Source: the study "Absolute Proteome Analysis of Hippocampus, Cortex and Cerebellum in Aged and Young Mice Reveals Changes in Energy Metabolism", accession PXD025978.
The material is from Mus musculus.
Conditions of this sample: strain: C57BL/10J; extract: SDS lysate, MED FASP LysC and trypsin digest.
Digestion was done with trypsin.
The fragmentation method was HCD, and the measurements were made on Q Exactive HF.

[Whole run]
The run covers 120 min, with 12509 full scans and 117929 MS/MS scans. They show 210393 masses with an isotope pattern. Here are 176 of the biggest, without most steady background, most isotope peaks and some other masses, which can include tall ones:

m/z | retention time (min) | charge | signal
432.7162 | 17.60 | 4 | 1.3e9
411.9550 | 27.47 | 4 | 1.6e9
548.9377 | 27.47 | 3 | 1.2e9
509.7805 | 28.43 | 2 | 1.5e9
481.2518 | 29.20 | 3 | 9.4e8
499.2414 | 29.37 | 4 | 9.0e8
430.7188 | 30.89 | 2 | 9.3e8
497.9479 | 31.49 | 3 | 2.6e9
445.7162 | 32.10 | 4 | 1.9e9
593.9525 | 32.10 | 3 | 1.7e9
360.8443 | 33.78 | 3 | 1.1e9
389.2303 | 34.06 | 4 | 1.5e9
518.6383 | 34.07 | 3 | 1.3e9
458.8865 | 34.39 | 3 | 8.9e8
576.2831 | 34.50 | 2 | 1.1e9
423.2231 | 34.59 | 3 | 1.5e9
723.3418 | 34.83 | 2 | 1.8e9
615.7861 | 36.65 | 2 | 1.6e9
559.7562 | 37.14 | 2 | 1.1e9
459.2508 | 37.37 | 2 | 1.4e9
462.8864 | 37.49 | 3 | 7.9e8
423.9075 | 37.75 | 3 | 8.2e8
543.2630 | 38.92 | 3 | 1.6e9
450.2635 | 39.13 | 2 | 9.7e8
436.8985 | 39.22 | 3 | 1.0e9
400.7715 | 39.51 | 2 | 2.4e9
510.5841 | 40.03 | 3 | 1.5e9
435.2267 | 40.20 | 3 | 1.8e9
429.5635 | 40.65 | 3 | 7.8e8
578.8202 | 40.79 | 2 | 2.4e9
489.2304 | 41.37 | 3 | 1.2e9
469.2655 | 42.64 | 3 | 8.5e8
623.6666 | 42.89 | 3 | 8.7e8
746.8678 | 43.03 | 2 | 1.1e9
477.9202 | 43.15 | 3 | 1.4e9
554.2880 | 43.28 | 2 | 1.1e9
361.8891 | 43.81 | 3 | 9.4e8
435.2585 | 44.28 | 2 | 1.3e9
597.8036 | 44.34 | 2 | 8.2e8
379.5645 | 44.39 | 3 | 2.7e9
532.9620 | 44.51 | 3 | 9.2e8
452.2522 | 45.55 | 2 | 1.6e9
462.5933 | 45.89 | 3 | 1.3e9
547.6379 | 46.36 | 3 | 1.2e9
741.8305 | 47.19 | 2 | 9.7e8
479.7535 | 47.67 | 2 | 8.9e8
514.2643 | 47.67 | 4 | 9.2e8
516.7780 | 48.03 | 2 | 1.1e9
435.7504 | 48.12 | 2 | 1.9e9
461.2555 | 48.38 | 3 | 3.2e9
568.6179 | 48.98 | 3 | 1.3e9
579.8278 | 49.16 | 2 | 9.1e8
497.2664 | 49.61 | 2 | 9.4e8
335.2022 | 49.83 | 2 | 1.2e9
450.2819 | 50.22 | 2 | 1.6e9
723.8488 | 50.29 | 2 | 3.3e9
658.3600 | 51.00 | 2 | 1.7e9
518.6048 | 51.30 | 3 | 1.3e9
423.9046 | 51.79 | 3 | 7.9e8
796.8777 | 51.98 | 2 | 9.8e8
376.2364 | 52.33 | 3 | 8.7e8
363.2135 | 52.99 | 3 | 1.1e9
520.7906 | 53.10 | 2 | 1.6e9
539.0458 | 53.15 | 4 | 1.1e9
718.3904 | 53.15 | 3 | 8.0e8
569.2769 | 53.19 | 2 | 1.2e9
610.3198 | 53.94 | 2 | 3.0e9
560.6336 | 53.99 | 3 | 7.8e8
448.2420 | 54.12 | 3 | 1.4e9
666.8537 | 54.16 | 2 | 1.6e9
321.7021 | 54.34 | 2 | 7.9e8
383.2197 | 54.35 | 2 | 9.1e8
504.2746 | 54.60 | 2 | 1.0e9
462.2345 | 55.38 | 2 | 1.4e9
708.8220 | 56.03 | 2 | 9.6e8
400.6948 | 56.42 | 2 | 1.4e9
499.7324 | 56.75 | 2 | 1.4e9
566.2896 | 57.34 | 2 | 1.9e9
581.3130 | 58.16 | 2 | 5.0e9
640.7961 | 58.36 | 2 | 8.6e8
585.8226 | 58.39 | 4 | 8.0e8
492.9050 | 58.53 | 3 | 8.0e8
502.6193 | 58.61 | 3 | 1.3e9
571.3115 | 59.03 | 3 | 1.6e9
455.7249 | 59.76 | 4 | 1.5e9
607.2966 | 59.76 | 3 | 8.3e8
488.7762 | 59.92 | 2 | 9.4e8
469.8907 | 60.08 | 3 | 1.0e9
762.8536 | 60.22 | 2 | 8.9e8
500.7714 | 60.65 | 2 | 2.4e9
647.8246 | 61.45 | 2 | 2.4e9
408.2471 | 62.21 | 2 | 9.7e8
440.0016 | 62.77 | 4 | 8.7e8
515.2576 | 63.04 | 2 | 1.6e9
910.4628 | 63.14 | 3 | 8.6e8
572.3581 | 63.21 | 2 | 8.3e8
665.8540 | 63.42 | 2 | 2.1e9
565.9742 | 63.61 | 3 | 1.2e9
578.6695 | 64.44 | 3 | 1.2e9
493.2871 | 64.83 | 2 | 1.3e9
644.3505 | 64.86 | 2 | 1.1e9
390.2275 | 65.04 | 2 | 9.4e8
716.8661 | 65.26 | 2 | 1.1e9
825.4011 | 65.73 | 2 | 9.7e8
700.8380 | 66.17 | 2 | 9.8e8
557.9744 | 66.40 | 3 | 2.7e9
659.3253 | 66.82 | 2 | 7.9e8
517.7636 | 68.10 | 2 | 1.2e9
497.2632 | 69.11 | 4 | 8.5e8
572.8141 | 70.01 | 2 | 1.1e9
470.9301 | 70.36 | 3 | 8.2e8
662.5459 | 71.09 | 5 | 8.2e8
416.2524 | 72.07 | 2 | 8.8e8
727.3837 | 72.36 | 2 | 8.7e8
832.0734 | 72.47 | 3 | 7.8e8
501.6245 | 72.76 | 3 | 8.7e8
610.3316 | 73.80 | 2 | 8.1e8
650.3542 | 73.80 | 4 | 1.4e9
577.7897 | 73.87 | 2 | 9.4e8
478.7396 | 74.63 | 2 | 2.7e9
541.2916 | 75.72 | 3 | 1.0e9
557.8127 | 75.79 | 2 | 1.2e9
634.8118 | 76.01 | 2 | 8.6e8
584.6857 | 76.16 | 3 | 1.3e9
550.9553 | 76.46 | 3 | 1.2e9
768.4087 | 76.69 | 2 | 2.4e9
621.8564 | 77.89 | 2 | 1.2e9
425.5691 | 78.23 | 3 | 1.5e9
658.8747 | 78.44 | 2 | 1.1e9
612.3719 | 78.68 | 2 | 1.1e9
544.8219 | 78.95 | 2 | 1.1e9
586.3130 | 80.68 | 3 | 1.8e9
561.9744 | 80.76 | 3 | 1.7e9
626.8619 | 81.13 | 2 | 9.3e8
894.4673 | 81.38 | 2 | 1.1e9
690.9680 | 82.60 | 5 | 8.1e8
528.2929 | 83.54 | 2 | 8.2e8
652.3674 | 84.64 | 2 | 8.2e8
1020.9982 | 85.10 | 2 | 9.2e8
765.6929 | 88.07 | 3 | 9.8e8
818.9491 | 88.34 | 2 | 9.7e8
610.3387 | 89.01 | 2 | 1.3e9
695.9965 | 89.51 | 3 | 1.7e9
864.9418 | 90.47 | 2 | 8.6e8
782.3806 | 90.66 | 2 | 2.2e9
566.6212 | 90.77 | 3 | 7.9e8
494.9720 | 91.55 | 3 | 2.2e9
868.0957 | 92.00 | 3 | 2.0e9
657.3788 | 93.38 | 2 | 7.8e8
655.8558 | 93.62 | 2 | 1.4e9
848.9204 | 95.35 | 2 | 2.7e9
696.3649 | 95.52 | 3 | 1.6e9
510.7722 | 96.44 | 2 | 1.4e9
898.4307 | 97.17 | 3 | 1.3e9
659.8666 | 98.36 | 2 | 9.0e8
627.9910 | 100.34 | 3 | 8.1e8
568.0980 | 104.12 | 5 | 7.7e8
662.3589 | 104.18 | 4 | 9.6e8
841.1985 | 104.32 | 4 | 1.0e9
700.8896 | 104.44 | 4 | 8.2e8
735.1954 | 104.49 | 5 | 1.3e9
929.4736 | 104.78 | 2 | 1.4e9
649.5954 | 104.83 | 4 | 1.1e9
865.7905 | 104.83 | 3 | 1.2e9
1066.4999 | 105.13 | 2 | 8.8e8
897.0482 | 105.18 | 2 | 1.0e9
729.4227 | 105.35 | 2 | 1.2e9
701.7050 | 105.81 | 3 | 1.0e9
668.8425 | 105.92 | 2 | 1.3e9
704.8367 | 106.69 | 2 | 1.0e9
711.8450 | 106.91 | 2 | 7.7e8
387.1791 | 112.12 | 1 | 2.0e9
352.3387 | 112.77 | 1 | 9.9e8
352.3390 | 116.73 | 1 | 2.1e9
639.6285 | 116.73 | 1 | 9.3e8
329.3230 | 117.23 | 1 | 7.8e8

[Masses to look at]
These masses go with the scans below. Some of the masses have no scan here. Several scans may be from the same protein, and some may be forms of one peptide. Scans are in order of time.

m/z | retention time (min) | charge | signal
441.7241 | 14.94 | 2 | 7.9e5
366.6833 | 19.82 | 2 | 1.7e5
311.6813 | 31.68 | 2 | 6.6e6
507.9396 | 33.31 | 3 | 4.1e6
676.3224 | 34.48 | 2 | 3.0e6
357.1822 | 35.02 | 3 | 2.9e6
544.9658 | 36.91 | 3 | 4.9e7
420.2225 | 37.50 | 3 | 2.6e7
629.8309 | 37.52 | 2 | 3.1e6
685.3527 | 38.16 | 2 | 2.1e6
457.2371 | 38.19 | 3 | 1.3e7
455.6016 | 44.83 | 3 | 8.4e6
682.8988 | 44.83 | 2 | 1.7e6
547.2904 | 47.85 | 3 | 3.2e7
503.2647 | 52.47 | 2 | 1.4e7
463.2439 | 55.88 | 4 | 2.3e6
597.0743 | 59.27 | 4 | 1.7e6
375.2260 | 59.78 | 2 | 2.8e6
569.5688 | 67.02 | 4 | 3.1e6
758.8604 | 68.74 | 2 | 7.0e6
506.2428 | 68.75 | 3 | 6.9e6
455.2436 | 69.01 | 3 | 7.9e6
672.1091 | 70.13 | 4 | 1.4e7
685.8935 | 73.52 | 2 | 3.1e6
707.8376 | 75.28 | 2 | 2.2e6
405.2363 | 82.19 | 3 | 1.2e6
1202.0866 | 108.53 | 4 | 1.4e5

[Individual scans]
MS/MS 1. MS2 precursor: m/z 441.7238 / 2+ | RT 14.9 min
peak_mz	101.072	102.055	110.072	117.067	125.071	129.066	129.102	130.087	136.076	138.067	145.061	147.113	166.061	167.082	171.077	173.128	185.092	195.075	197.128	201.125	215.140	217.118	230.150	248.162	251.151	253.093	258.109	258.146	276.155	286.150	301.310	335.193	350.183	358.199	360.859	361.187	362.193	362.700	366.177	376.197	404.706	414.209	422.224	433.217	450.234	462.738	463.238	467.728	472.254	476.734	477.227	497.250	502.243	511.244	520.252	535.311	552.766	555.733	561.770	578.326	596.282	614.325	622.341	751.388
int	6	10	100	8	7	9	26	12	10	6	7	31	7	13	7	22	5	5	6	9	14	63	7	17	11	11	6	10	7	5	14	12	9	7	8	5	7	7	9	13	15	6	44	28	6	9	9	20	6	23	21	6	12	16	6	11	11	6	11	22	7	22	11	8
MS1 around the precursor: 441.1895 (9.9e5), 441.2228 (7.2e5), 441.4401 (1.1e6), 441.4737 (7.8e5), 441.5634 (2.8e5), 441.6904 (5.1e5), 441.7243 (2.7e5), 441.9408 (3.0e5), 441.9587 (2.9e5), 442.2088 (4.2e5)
Potential peptides: unassigned

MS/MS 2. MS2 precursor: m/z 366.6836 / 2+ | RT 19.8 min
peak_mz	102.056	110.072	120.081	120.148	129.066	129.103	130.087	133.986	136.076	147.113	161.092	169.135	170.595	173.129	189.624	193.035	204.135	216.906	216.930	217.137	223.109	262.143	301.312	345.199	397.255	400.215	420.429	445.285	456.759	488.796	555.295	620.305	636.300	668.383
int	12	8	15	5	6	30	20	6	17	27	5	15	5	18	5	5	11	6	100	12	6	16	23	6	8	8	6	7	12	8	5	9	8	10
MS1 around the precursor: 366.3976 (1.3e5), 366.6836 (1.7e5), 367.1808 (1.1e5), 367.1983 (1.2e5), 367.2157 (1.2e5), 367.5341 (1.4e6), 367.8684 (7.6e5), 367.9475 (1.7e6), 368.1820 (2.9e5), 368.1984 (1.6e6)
Potential peptides: no confident match

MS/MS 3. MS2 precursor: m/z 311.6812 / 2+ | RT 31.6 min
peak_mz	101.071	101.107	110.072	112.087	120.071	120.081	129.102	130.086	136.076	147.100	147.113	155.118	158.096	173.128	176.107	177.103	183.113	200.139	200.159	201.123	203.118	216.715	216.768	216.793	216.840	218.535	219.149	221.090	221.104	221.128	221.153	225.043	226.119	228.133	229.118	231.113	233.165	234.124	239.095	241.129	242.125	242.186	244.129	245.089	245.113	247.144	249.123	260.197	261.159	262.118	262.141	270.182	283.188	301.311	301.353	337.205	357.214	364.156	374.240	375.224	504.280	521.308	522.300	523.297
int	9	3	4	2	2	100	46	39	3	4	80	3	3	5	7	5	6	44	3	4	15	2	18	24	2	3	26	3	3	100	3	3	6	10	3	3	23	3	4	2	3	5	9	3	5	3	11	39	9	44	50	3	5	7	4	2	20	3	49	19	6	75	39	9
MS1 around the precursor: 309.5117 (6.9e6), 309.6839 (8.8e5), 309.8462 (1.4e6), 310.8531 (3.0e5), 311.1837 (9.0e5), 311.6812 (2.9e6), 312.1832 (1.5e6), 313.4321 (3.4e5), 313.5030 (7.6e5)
Potential peptides: none found

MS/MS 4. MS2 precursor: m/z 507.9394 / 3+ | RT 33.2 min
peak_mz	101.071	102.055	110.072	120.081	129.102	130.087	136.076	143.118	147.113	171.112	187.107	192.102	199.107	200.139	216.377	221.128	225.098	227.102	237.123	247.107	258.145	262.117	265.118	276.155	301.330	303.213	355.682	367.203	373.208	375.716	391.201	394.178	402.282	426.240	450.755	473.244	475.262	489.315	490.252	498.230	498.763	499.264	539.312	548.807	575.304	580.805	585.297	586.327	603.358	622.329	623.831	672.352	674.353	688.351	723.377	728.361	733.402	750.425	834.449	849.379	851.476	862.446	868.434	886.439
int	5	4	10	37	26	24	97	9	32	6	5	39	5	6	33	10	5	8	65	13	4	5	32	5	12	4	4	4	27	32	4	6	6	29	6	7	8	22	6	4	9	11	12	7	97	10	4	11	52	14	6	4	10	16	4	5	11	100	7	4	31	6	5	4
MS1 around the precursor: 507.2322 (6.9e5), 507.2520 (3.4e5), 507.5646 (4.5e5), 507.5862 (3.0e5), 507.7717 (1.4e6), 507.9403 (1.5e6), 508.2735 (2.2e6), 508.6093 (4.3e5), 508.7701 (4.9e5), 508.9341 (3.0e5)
Potential peptides:
  GLLPRDREPDPEK, 90%
From: Synaptotagmin-13 (Syt13, Q9EQT6)
Explained peaks:
  147.113 y1+
  276.155 y2+
  373.208 y3+
  187.107 y3++
  171.112 b2+
  575.304 b10++
  623.831 b11++
  688.351 b12++
  129.102 y1-H2O+
  130.087 y1-NH3+
  258.145 y2-H2O+
  143.118 a2+
  498.230 internal-DREP
  102.055 imm. E

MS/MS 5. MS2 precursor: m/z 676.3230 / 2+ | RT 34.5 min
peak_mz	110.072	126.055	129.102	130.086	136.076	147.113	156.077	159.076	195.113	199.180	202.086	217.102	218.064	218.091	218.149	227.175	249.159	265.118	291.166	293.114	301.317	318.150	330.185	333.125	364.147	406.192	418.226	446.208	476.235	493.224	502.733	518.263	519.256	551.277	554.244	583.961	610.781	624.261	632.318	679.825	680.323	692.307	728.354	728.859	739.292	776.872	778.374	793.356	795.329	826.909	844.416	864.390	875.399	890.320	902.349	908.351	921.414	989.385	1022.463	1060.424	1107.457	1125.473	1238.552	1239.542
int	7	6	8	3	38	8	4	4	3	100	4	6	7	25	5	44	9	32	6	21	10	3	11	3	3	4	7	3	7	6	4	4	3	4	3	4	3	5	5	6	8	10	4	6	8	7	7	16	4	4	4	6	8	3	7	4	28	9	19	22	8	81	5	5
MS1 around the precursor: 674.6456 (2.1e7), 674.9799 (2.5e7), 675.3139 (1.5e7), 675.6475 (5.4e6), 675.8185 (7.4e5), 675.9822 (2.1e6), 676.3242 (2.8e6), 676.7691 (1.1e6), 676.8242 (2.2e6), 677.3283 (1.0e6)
Potential peptides:
  IICTGATSEEEAK, 99%
From: TATA box-binding protein-like 1 (Tbpl1, P62340)
Explained peaks:
  147.113 y1+
  218.149 y2+
  476.235 y4+
  692.307 y6+
  793.356 y7+
  864.390 y8+
  921.414 y9+
  1022.463 y10+
  1125.473 y11+
  1238.552 y12+
  227.175 b2+
  330.185 b3+
  129.102 y1-H2O+
  130.086 y1-NH3+
  502.733 y10-H2O++
  1107.457 y11-H2O+
  610.781 y12-H2O++
  199.180 a2+
  159.076 internal-TG
  217.102 internal-IC
  318.150 internal-ICT
  333.125 internal-CTGA
Likely also present: YEASYDMSDSGK [z=2] - y3+ 291.166, b2+ 293.114, y4+ 406.192, y5+ 493.224, y6+ 624.261, y7+ 739.292, y8+ 902.349, y9+ 989.385, y10+ 1060.424

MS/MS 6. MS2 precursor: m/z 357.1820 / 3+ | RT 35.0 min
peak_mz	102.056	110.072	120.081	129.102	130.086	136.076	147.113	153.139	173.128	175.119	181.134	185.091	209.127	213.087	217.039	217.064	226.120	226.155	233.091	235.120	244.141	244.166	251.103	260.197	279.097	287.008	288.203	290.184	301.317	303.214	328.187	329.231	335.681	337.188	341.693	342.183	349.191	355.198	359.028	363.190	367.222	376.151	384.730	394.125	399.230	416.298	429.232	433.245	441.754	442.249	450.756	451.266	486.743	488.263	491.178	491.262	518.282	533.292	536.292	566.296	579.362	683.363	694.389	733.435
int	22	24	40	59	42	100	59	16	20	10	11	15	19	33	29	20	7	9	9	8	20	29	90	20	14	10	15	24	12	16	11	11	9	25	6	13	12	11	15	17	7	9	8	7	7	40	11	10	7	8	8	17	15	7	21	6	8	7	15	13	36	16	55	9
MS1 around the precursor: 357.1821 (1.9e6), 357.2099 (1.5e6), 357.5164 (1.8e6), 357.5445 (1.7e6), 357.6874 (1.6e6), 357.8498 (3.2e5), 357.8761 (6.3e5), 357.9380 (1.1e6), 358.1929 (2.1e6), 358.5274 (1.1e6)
Potential peptides:
  PDYDYLRK, 99%
From: Casein kinase I isoform gamma-2 (Csnk1g2, Q8BVP5) (or a close relative)
Explained peaks:
  147.113 y1+
  303.214 y2+
  416.298 y3+
  579.362 y4+
  290.184 y4++
  694.389 y5+
  429.232 y6++
  486.743 y7++
  213.087 b2+
  376.151 b3+
  491.178 b4+
  129.102 y1-H2O+
  130.086 y1-NH3+
  185.091 a2+
  394.125 internal-DYD
  136.076 imm. Y

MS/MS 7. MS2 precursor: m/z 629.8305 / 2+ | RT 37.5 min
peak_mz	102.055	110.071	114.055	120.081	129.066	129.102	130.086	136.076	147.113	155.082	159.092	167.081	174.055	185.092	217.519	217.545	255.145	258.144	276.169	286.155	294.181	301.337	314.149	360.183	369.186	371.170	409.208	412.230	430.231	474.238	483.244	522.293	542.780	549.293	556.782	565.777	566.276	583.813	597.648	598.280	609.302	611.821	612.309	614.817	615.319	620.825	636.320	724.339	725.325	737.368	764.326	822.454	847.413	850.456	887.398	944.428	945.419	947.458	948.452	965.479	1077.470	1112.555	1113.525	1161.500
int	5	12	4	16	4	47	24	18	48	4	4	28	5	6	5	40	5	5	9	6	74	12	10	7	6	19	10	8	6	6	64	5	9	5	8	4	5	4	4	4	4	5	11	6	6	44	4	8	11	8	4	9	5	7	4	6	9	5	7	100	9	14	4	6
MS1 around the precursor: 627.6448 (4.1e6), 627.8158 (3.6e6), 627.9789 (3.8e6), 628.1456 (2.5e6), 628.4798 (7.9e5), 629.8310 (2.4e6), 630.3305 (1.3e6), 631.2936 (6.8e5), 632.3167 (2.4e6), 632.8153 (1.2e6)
Potential peptides:
  (ac)-AAARHSTLDFK, 99%
From: Spermine synthase (Sms, P97355)
Explained peaks:
  147.113 y1+
  294.181 y2+
  409.208 y3+
  522.293 y4+
  114.055 b1+
  185.092 b2+
  412.230 b4+
  549.293 b5+
  636.320 b6+
  737.368 b7+
  369.186 b7++
  850.456 b8+
  965.479 b9+
  483.244 b9++
  1112.555 b10+
  556.782 b10++
  129.102 y1-H2O+
  130.086 y1-NH3+
  276.169 y2-H2O+
  167.081 b2-H2O+
  360.183 b7-H2O++
  948.452 b9-NH3+
  474.238 b9-H2O++
  822.454 a8+
  620.825 p-H2O++
  110.071 imm. H
  120.081 imm. F

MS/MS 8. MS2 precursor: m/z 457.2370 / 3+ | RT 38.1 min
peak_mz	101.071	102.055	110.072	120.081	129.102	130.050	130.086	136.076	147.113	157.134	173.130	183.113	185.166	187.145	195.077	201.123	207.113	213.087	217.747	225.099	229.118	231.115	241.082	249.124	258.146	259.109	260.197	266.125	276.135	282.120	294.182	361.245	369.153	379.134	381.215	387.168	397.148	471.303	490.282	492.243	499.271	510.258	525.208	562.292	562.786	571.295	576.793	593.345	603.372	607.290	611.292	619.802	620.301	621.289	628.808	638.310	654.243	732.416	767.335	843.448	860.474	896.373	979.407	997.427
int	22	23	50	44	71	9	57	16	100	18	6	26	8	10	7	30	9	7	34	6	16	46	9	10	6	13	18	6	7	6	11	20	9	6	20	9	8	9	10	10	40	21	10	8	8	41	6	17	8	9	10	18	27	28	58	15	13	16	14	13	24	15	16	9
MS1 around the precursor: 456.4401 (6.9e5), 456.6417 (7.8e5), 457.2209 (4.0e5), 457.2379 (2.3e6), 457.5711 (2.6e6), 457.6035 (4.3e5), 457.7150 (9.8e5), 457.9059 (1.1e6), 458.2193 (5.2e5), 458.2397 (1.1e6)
Potential peptides:
  LDGSHQELETLK, 99%
From: Outer kinetochore KNL1 complex subunit ZWINT (Zwint, Q9CQU5)
Explained peaks:
  147.113 y1+
  260.197 y2+
  361.245 y3+
  490.282 y4+
  603.372 y5+
  732.416 y6+
  860.474 y7+
  499.271 y8++
  571.295 y10++
  628.808 y11++
  229.118 b2+
  767.335 b7+
  129.102 y1-H2O+
  130.086 y1-NH3+
  843.448 y7-NH3+
  562.292 y10-H2O++
  562.786 y10-NH3++
  619.802 y11-H2O++
  620.301 y11-NH3++
  201.123 a2+
  258.146 a3+
  225.099 internal-SH
  266.125 internal-HQ
  282.120 internal-GSH
  397.148 internal-DGSH
  101.071 imm. Q
  102.055 imm. E
  110.072 imm. H

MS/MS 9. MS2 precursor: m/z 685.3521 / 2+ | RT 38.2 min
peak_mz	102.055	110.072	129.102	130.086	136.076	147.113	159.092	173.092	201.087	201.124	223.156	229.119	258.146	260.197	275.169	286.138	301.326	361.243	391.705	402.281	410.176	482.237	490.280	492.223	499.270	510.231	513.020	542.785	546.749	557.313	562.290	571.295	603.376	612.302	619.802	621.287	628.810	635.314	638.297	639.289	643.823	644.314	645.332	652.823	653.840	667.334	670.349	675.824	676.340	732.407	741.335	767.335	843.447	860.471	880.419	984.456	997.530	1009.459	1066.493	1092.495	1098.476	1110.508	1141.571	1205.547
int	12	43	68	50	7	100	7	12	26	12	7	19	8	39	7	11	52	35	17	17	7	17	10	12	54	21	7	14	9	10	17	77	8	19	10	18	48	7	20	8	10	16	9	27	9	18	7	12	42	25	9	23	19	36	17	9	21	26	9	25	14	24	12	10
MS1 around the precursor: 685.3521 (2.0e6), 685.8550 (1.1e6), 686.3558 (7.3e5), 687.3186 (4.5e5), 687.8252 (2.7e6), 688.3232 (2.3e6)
The same neutral mass as scan 8, in a different charge state and at about the same time. The peaks in common include scan 8's y3+, y4+, y5+, y6+, y7+, y8++, y10++ and y11++.
Potential peptides:
  LDGSHQELETLK, 99%
From: Outer kinetochore KNL1 complex subunit ZWINT (Zwint, Q9CQU5)
Explained peaks:
  147.113 y1+
  260.197 y2+
  361.243 y3+
  490.280 y4+
  603.376 y5+
  732.407 y6+
  860.471 y7+
  997.530 y8+
  499.270 y8++
  542.785 y9++
  1141.571 y10+
  571.295 y10++
  628.810 y11++
  229.119 b2+
  286.138 b3+
  510.231 b5+
  638.297 b6+
  767.335 b7+
  880.419 b8+
  1009.459 b9+
  1110.508 b10+
  612.302 b11++
  129.102 y1-H2O+
  130.086 y1-NH3+
  843.447 y7-NH3+
  562.290 y10-H2O++
  619.802 y11-H2O++
  492.223 b5-H2O+
  1092.495 b10-H2O+
  546.749 b10-H2O++
  201.124 a2+
  258.146 a3+
  482.237 a5+
  676.340 p-H2O++
  410.176 internal-GSHQ
  102.055 imm. E
  110.072 imm. H

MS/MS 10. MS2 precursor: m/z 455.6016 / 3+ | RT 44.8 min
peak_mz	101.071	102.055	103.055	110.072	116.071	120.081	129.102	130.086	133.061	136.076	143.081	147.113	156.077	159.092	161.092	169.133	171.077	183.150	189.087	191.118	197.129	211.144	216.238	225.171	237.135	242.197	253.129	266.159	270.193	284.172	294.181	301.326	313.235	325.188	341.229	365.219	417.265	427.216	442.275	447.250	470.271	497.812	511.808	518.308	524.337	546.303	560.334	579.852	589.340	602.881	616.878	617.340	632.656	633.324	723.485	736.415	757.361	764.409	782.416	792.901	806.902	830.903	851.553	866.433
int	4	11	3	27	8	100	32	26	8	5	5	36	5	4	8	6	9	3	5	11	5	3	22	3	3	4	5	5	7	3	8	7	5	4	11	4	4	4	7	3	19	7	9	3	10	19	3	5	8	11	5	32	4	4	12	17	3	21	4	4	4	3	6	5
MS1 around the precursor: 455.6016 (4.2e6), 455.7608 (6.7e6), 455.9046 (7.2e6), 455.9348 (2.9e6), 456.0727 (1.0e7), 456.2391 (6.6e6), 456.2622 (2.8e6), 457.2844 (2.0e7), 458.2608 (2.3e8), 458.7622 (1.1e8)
Potential peptides:
  STEPVQPRPLLK, 90%
From: Synaptotagmin-13 (Syt13, Q9EQT6)
Explained peaks:
  147.113 y1+
  723.485 y6+
  851.553 y7+
  524.337 y9++
  189.087 b2+
  129.102 y1-H2O+
  130.086 y1-NH3+
  579.852 y10-H2O++
  171.077 b2-H2O+
  161.092 a2+
  101.071 imm. Q
  102.055 imm. E

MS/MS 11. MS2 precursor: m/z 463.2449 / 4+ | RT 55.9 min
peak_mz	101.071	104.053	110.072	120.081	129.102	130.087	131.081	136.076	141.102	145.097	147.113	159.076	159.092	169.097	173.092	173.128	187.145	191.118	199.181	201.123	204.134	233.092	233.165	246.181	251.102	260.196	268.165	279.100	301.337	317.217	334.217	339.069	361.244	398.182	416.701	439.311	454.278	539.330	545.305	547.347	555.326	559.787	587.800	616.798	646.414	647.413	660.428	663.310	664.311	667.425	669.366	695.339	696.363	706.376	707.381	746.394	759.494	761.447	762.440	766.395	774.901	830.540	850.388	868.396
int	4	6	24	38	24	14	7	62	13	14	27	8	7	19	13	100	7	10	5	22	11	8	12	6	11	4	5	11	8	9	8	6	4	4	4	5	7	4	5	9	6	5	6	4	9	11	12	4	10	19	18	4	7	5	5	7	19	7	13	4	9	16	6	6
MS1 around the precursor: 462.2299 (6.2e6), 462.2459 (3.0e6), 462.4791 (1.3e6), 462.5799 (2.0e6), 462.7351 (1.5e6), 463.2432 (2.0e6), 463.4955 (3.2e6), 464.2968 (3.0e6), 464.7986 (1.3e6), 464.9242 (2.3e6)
Potential peptides:
  SLTGTARYMSINTHLGK, 99%
From: Casein kinase I isoform gamma-2 (Csnk1g2, Q8BVP5) (or a close relative)
Explained peaks:
  147.113 y1+
  204.134 y2+
  317.217 y3+
  454.278 y4+
  555.326 y5+
  669.366 y6+
  746.394 y13++
  774.901 y14++
  201.123 b2+
  129.102 y1-H2O+
  130.087 y1-NH3+
  766.395 y14-NH3++
  173.128 a2+
  131.081 internal-TG-CO
  145.097 internal-TA-CO
  159.076 internal-TG
  173.092 internal-TA
  104.053 imm. M
  110.072 imm. H
  136.076 imm. Y

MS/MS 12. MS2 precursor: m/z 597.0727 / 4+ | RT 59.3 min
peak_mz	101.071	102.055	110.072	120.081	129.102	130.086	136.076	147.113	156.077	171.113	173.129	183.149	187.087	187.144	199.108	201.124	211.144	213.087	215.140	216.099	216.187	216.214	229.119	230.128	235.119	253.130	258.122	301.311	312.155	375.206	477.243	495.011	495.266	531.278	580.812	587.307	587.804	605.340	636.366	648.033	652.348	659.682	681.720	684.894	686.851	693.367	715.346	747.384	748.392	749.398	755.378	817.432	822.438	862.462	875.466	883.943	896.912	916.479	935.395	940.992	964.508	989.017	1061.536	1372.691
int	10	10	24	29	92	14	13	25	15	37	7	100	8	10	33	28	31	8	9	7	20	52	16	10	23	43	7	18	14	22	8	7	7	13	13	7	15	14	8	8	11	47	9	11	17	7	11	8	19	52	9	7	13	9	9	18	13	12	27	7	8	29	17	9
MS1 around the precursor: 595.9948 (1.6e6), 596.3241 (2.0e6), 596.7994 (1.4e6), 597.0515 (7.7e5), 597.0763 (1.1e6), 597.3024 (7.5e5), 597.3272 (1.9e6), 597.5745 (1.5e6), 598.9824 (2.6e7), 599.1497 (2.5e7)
Potential peptides:
  PLPTPIGTVHPDVPSQPPHRDK, 99%
From: Casein kinase I isoform gamma-2 (Csnk1g2, Q8BVP5)
Explained peaks:
  147.113 y1+
  652.348 y5+
  749.398 y6+
  375.206 y6++
  964.508 y8+
  1061.536 y9+
  531.278 y9++
  580.812 y10++
  1372.691 y12+
  686.851 y12++
  755.378 y13++
  883.943 y16++
  989.017 y18++
  659.682 y18+++
  693.367 y19+++
  211.144 b2+
  129.102 y1-H2O+
  130.086 y1-NH3+
  183.149 a2+
  312.155 internal-PDV
  605.340 internal-PIGTVH
  101.071 imm. Q
  110.072 imm. H

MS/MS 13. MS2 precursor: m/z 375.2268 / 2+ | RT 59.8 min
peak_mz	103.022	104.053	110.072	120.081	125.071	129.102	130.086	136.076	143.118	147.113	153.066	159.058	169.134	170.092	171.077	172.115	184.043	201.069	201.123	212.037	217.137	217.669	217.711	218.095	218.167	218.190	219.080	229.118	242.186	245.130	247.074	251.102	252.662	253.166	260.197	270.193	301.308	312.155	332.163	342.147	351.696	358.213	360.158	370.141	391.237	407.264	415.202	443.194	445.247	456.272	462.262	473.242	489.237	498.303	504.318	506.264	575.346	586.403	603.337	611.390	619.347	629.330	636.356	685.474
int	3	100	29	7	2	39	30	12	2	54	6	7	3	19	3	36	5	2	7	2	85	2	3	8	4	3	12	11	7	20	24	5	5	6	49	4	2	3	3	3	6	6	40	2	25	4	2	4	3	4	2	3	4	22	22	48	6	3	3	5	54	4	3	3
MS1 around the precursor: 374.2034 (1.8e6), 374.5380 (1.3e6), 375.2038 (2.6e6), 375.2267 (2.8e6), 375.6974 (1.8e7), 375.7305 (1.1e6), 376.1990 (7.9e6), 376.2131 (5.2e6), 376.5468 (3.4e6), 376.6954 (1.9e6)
Potential peptides: unidentified

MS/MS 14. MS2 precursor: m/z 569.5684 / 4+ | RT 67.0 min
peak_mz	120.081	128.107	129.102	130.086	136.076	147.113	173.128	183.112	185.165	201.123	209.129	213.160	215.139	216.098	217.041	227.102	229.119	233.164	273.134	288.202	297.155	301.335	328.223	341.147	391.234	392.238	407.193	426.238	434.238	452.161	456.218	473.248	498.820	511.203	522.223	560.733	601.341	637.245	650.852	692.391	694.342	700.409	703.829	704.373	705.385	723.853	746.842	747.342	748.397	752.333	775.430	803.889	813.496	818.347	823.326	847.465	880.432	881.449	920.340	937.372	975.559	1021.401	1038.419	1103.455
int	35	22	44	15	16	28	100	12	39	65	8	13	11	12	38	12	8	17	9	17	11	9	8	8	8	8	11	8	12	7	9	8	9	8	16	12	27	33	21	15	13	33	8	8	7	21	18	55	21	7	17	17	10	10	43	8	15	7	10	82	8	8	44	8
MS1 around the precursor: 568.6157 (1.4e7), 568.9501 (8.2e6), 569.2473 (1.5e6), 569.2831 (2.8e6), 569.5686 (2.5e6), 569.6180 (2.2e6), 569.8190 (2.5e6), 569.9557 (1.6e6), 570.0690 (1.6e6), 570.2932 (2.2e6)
Potential peptides:
  SLIYRDVKPENFLVGRPGSK, 90%
From: Casein kinase I isoform gamma-2 (Csnk1g2, Q8BVP5)
Explained peaks:
  147.113 y1+
  601.341 y6+
  700.409 y7+
  813.496 y8+
  650.852 y12++
  434.238 y12+++
  692.391 y18+++
  201.123 b2+
  748.397 b6+
  847.465 b7+
  975.559 b8+
  129.102 y1-H2O+
  130.086 y1-NH3+
  183.112 b2-H2O+
  173.128 a2+
  341.147 internal-PEN
  120.081 imm. F
  136.076 imm. Y

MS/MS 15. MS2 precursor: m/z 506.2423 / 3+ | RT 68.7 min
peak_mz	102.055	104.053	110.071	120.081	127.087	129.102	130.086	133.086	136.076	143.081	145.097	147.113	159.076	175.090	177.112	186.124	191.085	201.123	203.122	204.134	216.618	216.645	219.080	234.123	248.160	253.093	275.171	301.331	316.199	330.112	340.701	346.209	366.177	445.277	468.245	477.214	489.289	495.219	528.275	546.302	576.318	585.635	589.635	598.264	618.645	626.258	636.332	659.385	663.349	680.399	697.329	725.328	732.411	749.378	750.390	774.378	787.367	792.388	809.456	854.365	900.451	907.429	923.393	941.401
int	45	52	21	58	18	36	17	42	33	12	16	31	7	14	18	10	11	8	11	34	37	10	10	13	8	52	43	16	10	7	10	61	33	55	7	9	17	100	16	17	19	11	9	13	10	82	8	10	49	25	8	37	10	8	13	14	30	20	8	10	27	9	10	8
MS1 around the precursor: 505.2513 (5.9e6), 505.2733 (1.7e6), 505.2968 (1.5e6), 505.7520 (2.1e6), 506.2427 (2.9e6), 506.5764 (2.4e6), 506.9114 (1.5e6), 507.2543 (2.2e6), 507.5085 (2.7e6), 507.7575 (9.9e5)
Potential peptides:
  DHIEMVESMVAAGK, 99%
From: Adenosine 5'-monophosphoramidase HINT3 (Hint3, Q9CPS6)
Explained peaks:
  147.113 y1+
  204.134 y2+
  275.171 y3+
  346.209 y4+
  445.277 y5+
  576.318 y6+
  663.349 y7+
  792.388 y8+
  253.093 b2+
  366.177 b3+
  495.219 b4+
  626.258 b5+
  725.328 b6+
  854.365 b7+
  941.401 b8+
  129.102 y1-H2O+
  130.086 y1-NH3+
  186.124 y2-H2O+
  774.378 y8-H2O+
  923.393 b8-H2O+
  598.264 a5+
  697.329 a6+
  143.081 internal-AA
  191.085 internal-SM-CO
  219.080 internal-SM
  102.055 imm. E
  104.053 imm. M
  110.071 imm. H

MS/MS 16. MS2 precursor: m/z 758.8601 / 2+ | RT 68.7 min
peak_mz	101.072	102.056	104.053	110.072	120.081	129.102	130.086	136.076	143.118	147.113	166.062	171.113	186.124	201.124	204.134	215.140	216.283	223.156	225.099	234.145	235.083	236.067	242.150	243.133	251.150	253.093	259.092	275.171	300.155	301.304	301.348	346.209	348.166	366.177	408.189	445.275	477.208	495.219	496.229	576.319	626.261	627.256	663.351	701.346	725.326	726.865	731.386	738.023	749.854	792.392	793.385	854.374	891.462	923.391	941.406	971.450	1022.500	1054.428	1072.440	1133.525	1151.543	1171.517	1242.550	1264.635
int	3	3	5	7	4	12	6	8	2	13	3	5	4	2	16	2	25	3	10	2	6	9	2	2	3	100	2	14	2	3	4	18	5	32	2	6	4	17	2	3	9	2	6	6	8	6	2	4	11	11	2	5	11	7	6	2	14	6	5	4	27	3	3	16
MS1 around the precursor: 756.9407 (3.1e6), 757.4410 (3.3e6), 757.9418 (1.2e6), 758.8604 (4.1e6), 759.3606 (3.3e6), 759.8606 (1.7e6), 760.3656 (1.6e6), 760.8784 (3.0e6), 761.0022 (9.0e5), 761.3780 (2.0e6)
The same neutral mass as scan 15, in a different charge state and at about the same time. Recurring here: that scan's y1+, y2+, y3+, y4+, y5+, y6+, y7+ and y8+.
Potential peptides:
  DHIEMVESMVAAGK, 99%
From: Adenosine 5'-monophosphoramidase HINT3 (Hint3, Q9CPS6)
Explained peaks:
  147.113 y1+
  204.134 y2+
  275.171 y3+
  346.209 y4+
  445.275 y5+
  576.319 y6+
  663.351 y7+
  792.392 y8+
  891.462 y9+
  1022.500 y10+
  1151.543 y11+
  1264.635 y12+
  701.346 y13++
  253.093 b2+
  366.177 b3+
  495.219 b4+
  626.261 b5+
  725.326 b6+
  854.374 b7+
  941.406 b8+
  1072.440 b9+
  1171.517 b10+
  1242.550 b11+
  129.102 y1-H2O+
  130.086 y1-NH3+
  186.124 y2-H2O+
  1133.525 y11-H2O+
  235.083 b2-H2O+
  348.166 b3-H2O+
  477.208 b4-H2O+
  923.391 b8-H2O+
  1054.428 b9-H2O+
  225.099 a2+
  749.854 p-H2O++
  143.118 internal-VA-CO
  171.113 internal-VA
  215.140 internal-IE-CO
  223.156 internal-HI-CO
  242.150 internal-VAA
  243.133 internal-IE
  251.150 internal-HI
  102.056 imm. E
  104.053 imm. M
  110.072 imm. H

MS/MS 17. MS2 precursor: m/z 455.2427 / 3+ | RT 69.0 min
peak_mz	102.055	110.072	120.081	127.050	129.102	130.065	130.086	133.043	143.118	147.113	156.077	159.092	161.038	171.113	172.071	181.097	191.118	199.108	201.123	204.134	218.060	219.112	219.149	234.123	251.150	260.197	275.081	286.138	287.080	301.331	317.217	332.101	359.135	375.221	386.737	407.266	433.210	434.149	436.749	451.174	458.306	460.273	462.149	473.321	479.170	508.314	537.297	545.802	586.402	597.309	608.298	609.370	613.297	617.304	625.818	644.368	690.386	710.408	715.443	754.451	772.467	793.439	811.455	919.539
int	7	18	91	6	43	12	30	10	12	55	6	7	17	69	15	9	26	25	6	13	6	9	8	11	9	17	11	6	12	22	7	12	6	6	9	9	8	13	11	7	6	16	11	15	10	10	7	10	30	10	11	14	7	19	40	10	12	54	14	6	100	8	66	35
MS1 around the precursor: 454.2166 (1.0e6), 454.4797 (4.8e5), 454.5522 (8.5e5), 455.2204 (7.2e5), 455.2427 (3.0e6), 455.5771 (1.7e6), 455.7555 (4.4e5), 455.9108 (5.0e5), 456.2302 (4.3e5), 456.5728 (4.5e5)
Potential peptides:
  IGCGNFGELRLGK, 99%
From: Casein kinase I isoform gamma-2 (Csnk1g2, Q8BVP5) (or a close relative)
Explained peaks:
  147.113 y1+
  204.134 y2+
  317.217 y3+
  473.321 y4+
  586.402 y5+
  715.443 y6+
  772.467 y7+
  386.737 y7++
  919.539 y8+
  460.273 y8++
  545.802 y10++
  597.309 y11++
  625.818 y12++
  171.113 b2+
  129.102 y1-H2O+
  130.086 y1-NH3+
  754.451 y7-H2O+
  617.304 y12-NH3++
  143.118 a2+
  133.043 internal-GC-CO
  161.038 internal-GC
  172.071 internal-GN
  218.060 internal-GCG
  275.081 internal-CGN
  332.101 internal-GCGN
  102.055 imm. E
  120.081 imm. F

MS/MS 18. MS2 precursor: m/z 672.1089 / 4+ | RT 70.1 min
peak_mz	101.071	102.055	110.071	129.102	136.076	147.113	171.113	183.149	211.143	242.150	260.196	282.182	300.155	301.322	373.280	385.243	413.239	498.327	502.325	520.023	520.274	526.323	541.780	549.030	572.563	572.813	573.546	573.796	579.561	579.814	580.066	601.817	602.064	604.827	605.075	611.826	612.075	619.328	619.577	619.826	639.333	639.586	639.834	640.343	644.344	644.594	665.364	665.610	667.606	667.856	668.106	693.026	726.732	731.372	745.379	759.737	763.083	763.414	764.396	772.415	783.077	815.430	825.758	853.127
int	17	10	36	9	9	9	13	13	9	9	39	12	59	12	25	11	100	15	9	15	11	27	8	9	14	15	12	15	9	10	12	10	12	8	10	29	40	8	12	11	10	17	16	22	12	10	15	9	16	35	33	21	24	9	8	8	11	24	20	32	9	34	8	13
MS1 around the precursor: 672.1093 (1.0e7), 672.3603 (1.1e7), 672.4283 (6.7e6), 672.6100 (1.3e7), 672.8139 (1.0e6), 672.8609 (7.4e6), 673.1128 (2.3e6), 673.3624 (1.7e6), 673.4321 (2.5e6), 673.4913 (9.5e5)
Potential peptides: no peptide assigned

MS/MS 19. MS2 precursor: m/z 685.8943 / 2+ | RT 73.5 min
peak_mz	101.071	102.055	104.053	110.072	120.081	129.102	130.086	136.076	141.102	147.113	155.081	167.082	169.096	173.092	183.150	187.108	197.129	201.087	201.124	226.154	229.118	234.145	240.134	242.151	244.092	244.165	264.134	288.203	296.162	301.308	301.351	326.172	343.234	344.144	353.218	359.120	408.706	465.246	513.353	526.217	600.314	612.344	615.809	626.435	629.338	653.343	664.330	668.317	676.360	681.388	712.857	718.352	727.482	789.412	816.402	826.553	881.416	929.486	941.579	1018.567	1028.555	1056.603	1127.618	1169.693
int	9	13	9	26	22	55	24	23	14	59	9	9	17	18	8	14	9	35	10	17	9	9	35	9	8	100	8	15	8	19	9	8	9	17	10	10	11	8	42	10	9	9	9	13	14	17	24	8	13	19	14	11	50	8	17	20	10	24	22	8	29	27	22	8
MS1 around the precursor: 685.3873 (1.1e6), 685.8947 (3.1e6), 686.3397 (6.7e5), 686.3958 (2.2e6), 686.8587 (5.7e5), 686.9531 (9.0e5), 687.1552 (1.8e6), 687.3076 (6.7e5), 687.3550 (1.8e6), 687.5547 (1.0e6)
Potential peptides:
  PAALYHYLVVPK, 99%
From: Adenosine 5'-monophosphoramidase HINT3 (Hint3, Q9CPS6)
Explained peaks:
  147.113 y1+
  244.165 y2+
  343.234 y3+
  1018.567 y8+
  169.096 b2+
  240.134 b3+
  353.218 b4+
  653.343 b6+
  816.402 b7+
  408.706 b7++
  929.486 b8+
  465.246 b8++
  1028.555 b9+
  1127.618 b10+
  129.102 y1-H2O+
  130.086 y1-NH3+
  226.154 y2-H2O+
  141.102 a2+
  110.072 imm. H
  136.076 imm. Y

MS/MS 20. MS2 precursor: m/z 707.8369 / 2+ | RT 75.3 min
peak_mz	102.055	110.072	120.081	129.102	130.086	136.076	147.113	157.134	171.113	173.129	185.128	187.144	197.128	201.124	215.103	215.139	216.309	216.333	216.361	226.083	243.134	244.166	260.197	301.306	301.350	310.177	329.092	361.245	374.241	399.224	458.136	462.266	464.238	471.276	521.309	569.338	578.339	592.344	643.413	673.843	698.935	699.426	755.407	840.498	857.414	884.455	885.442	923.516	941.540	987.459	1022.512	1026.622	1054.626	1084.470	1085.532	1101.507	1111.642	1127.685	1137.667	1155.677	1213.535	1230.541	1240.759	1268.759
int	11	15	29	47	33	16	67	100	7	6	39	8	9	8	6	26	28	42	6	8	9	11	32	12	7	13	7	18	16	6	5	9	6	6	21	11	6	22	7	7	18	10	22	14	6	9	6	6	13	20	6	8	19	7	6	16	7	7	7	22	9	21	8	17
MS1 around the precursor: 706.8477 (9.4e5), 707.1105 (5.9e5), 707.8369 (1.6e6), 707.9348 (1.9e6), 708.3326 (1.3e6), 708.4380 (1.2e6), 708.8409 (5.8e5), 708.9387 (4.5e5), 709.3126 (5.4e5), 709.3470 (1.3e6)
Potential peptides:
  AIENCEYAFNLK, 99%
From: Mothers against decapentaplegic homolog 2 (Smad2, Q62432)
Explained peaks:
  147.113 y1+
  260.197 y2+
  374.241 y3+
  521.309 y4+
  592.344 y5+
  755.407 y6+
  884.455 y7+
  987.459 y8+
  1101.507 y9+
  1230.541 y10+
  185.128 b2+
  129.102 y1-H2O+
  130.086 y1-NH3+
  1084.470 y9-NH3+
  1213.535 y10-NH3+
  157.134 a2+
  215.139 internal-IE-CO
  243.134 internal-IE
  102.055 imm. E
  120.081 imm. F
  136.076 imm. Y

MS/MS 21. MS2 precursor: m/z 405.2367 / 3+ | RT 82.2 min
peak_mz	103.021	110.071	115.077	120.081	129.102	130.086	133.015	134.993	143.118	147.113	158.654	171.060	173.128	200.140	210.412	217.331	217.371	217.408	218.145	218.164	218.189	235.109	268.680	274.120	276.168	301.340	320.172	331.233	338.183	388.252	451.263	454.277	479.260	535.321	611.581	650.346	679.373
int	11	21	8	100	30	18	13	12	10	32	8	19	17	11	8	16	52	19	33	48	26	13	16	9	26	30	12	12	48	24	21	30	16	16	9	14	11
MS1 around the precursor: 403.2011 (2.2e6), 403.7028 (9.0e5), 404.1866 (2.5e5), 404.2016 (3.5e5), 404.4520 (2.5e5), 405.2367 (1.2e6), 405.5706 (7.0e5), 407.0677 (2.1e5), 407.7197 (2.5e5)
Potential peptides:
  SIHIIDFGLAK, 99%
From: Casein kinase I isoform gamma-2 (Csnk1g2, Q8BVP5)
Explained peaks:
  147.113 y1+
  218.145 y2+
  331.233 y3+
  388.252 y4+
  535.321 y5+
  650.346 y6+
  338.183 b3+
  451.263 b4+
  679.373 b6+
  129.102 y1-H2O+
  130.086 y1-NH3+
  200.140 y2-H2O+
  320.172 b3-H2O+
  173.128 a2+
  479.260 internal-HIID
  110.071 imm. H
  120.081 imm. F

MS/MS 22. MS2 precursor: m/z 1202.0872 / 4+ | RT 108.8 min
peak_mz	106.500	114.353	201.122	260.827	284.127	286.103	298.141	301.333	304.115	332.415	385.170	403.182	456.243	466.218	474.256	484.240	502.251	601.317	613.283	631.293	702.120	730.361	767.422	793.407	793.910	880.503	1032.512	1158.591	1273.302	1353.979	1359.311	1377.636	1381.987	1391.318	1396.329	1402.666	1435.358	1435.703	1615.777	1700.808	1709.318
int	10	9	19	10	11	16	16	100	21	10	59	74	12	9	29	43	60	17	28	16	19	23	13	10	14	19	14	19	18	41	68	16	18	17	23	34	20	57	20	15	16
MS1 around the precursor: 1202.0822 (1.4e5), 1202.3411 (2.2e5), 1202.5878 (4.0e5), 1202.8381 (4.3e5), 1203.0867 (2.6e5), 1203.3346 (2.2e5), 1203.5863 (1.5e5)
Potential peptides: unknown

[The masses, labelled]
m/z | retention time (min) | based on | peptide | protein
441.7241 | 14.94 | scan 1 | no label | -
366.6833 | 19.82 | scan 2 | no label | -
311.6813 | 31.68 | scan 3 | no label | -
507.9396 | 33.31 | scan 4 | GLLPRDREPDPEK | Syt13
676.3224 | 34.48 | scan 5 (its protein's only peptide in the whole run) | IICTGATSEEEAK | Tbpl1 (rests on one peptide)
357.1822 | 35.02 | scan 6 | PDYDYLRK | Csnk1g2 (or a close relative)
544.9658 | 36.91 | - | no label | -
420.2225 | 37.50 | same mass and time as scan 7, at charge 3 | (ac)-AAARHSTLDFK | Sms
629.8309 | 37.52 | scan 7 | (ac)-AAARHSTLDFK | Sms
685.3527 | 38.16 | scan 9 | LDGSHQELETLK | Zwint
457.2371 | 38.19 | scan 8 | LDGSHQELETLK | Zwint
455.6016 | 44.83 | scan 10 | STEPVQPRPLLK | Syt13
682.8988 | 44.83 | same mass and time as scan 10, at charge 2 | STEPVQPRPLLK | Syt13
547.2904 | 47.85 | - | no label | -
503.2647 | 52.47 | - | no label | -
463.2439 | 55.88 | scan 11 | SLTGTARYMSINTHLGK | Csnk1g2 (or a close relative)
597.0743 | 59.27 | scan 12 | PLPTPIGTVHPDVPSQPPHRDK | Csnk1g2
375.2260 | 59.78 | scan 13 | no label | -
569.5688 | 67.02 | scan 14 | SLIYRDVKPENFLVGRPGSK | Csnk1g2
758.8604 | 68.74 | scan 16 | DHIEMVESMVAAGK | Hint3
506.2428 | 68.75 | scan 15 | DHIEMVESMVAAGK | Hint3
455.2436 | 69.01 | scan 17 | IGCGNFGELRLGK | Csnk1g2 (or a close relative)
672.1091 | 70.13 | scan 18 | no label | -
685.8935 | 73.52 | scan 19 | PAALYHYLVVPK | Hint3
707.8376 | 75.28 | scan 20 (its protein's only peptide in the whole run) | AIENCEYAFNLK | Smad2 (rests on one peptide)
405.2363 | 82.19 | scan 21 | SIHIIDFGLAK | Csnk1g2
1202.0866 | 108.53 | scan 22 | no label | -

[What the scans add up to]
- Scans 4 and 10: 2 peptides of Synaptotagmin-13 (Syt13, Q9EQT6). These scans cover residues 38-50 and 67-78 of its 426 residues.
- Scans 6, 11, 12, 14, 17 and 21: 6 peptides of Casein kinase I isoform gamma-2 (Csnk1g2, Q8BVP5). These scans cover residues 52-64, 160-179, 183-193, 211-227, 303-310 and 333-354 of its 415 residues. 3 of the peptides could also come from a close relative.
- Scans 15, 16 and 19: 2 peptides of Adenosine 5'-monophosphoramidase HINT3 (Hint3, Q9CPS6). These scans cover residues 62-73 and 85-98 of its 165 residues.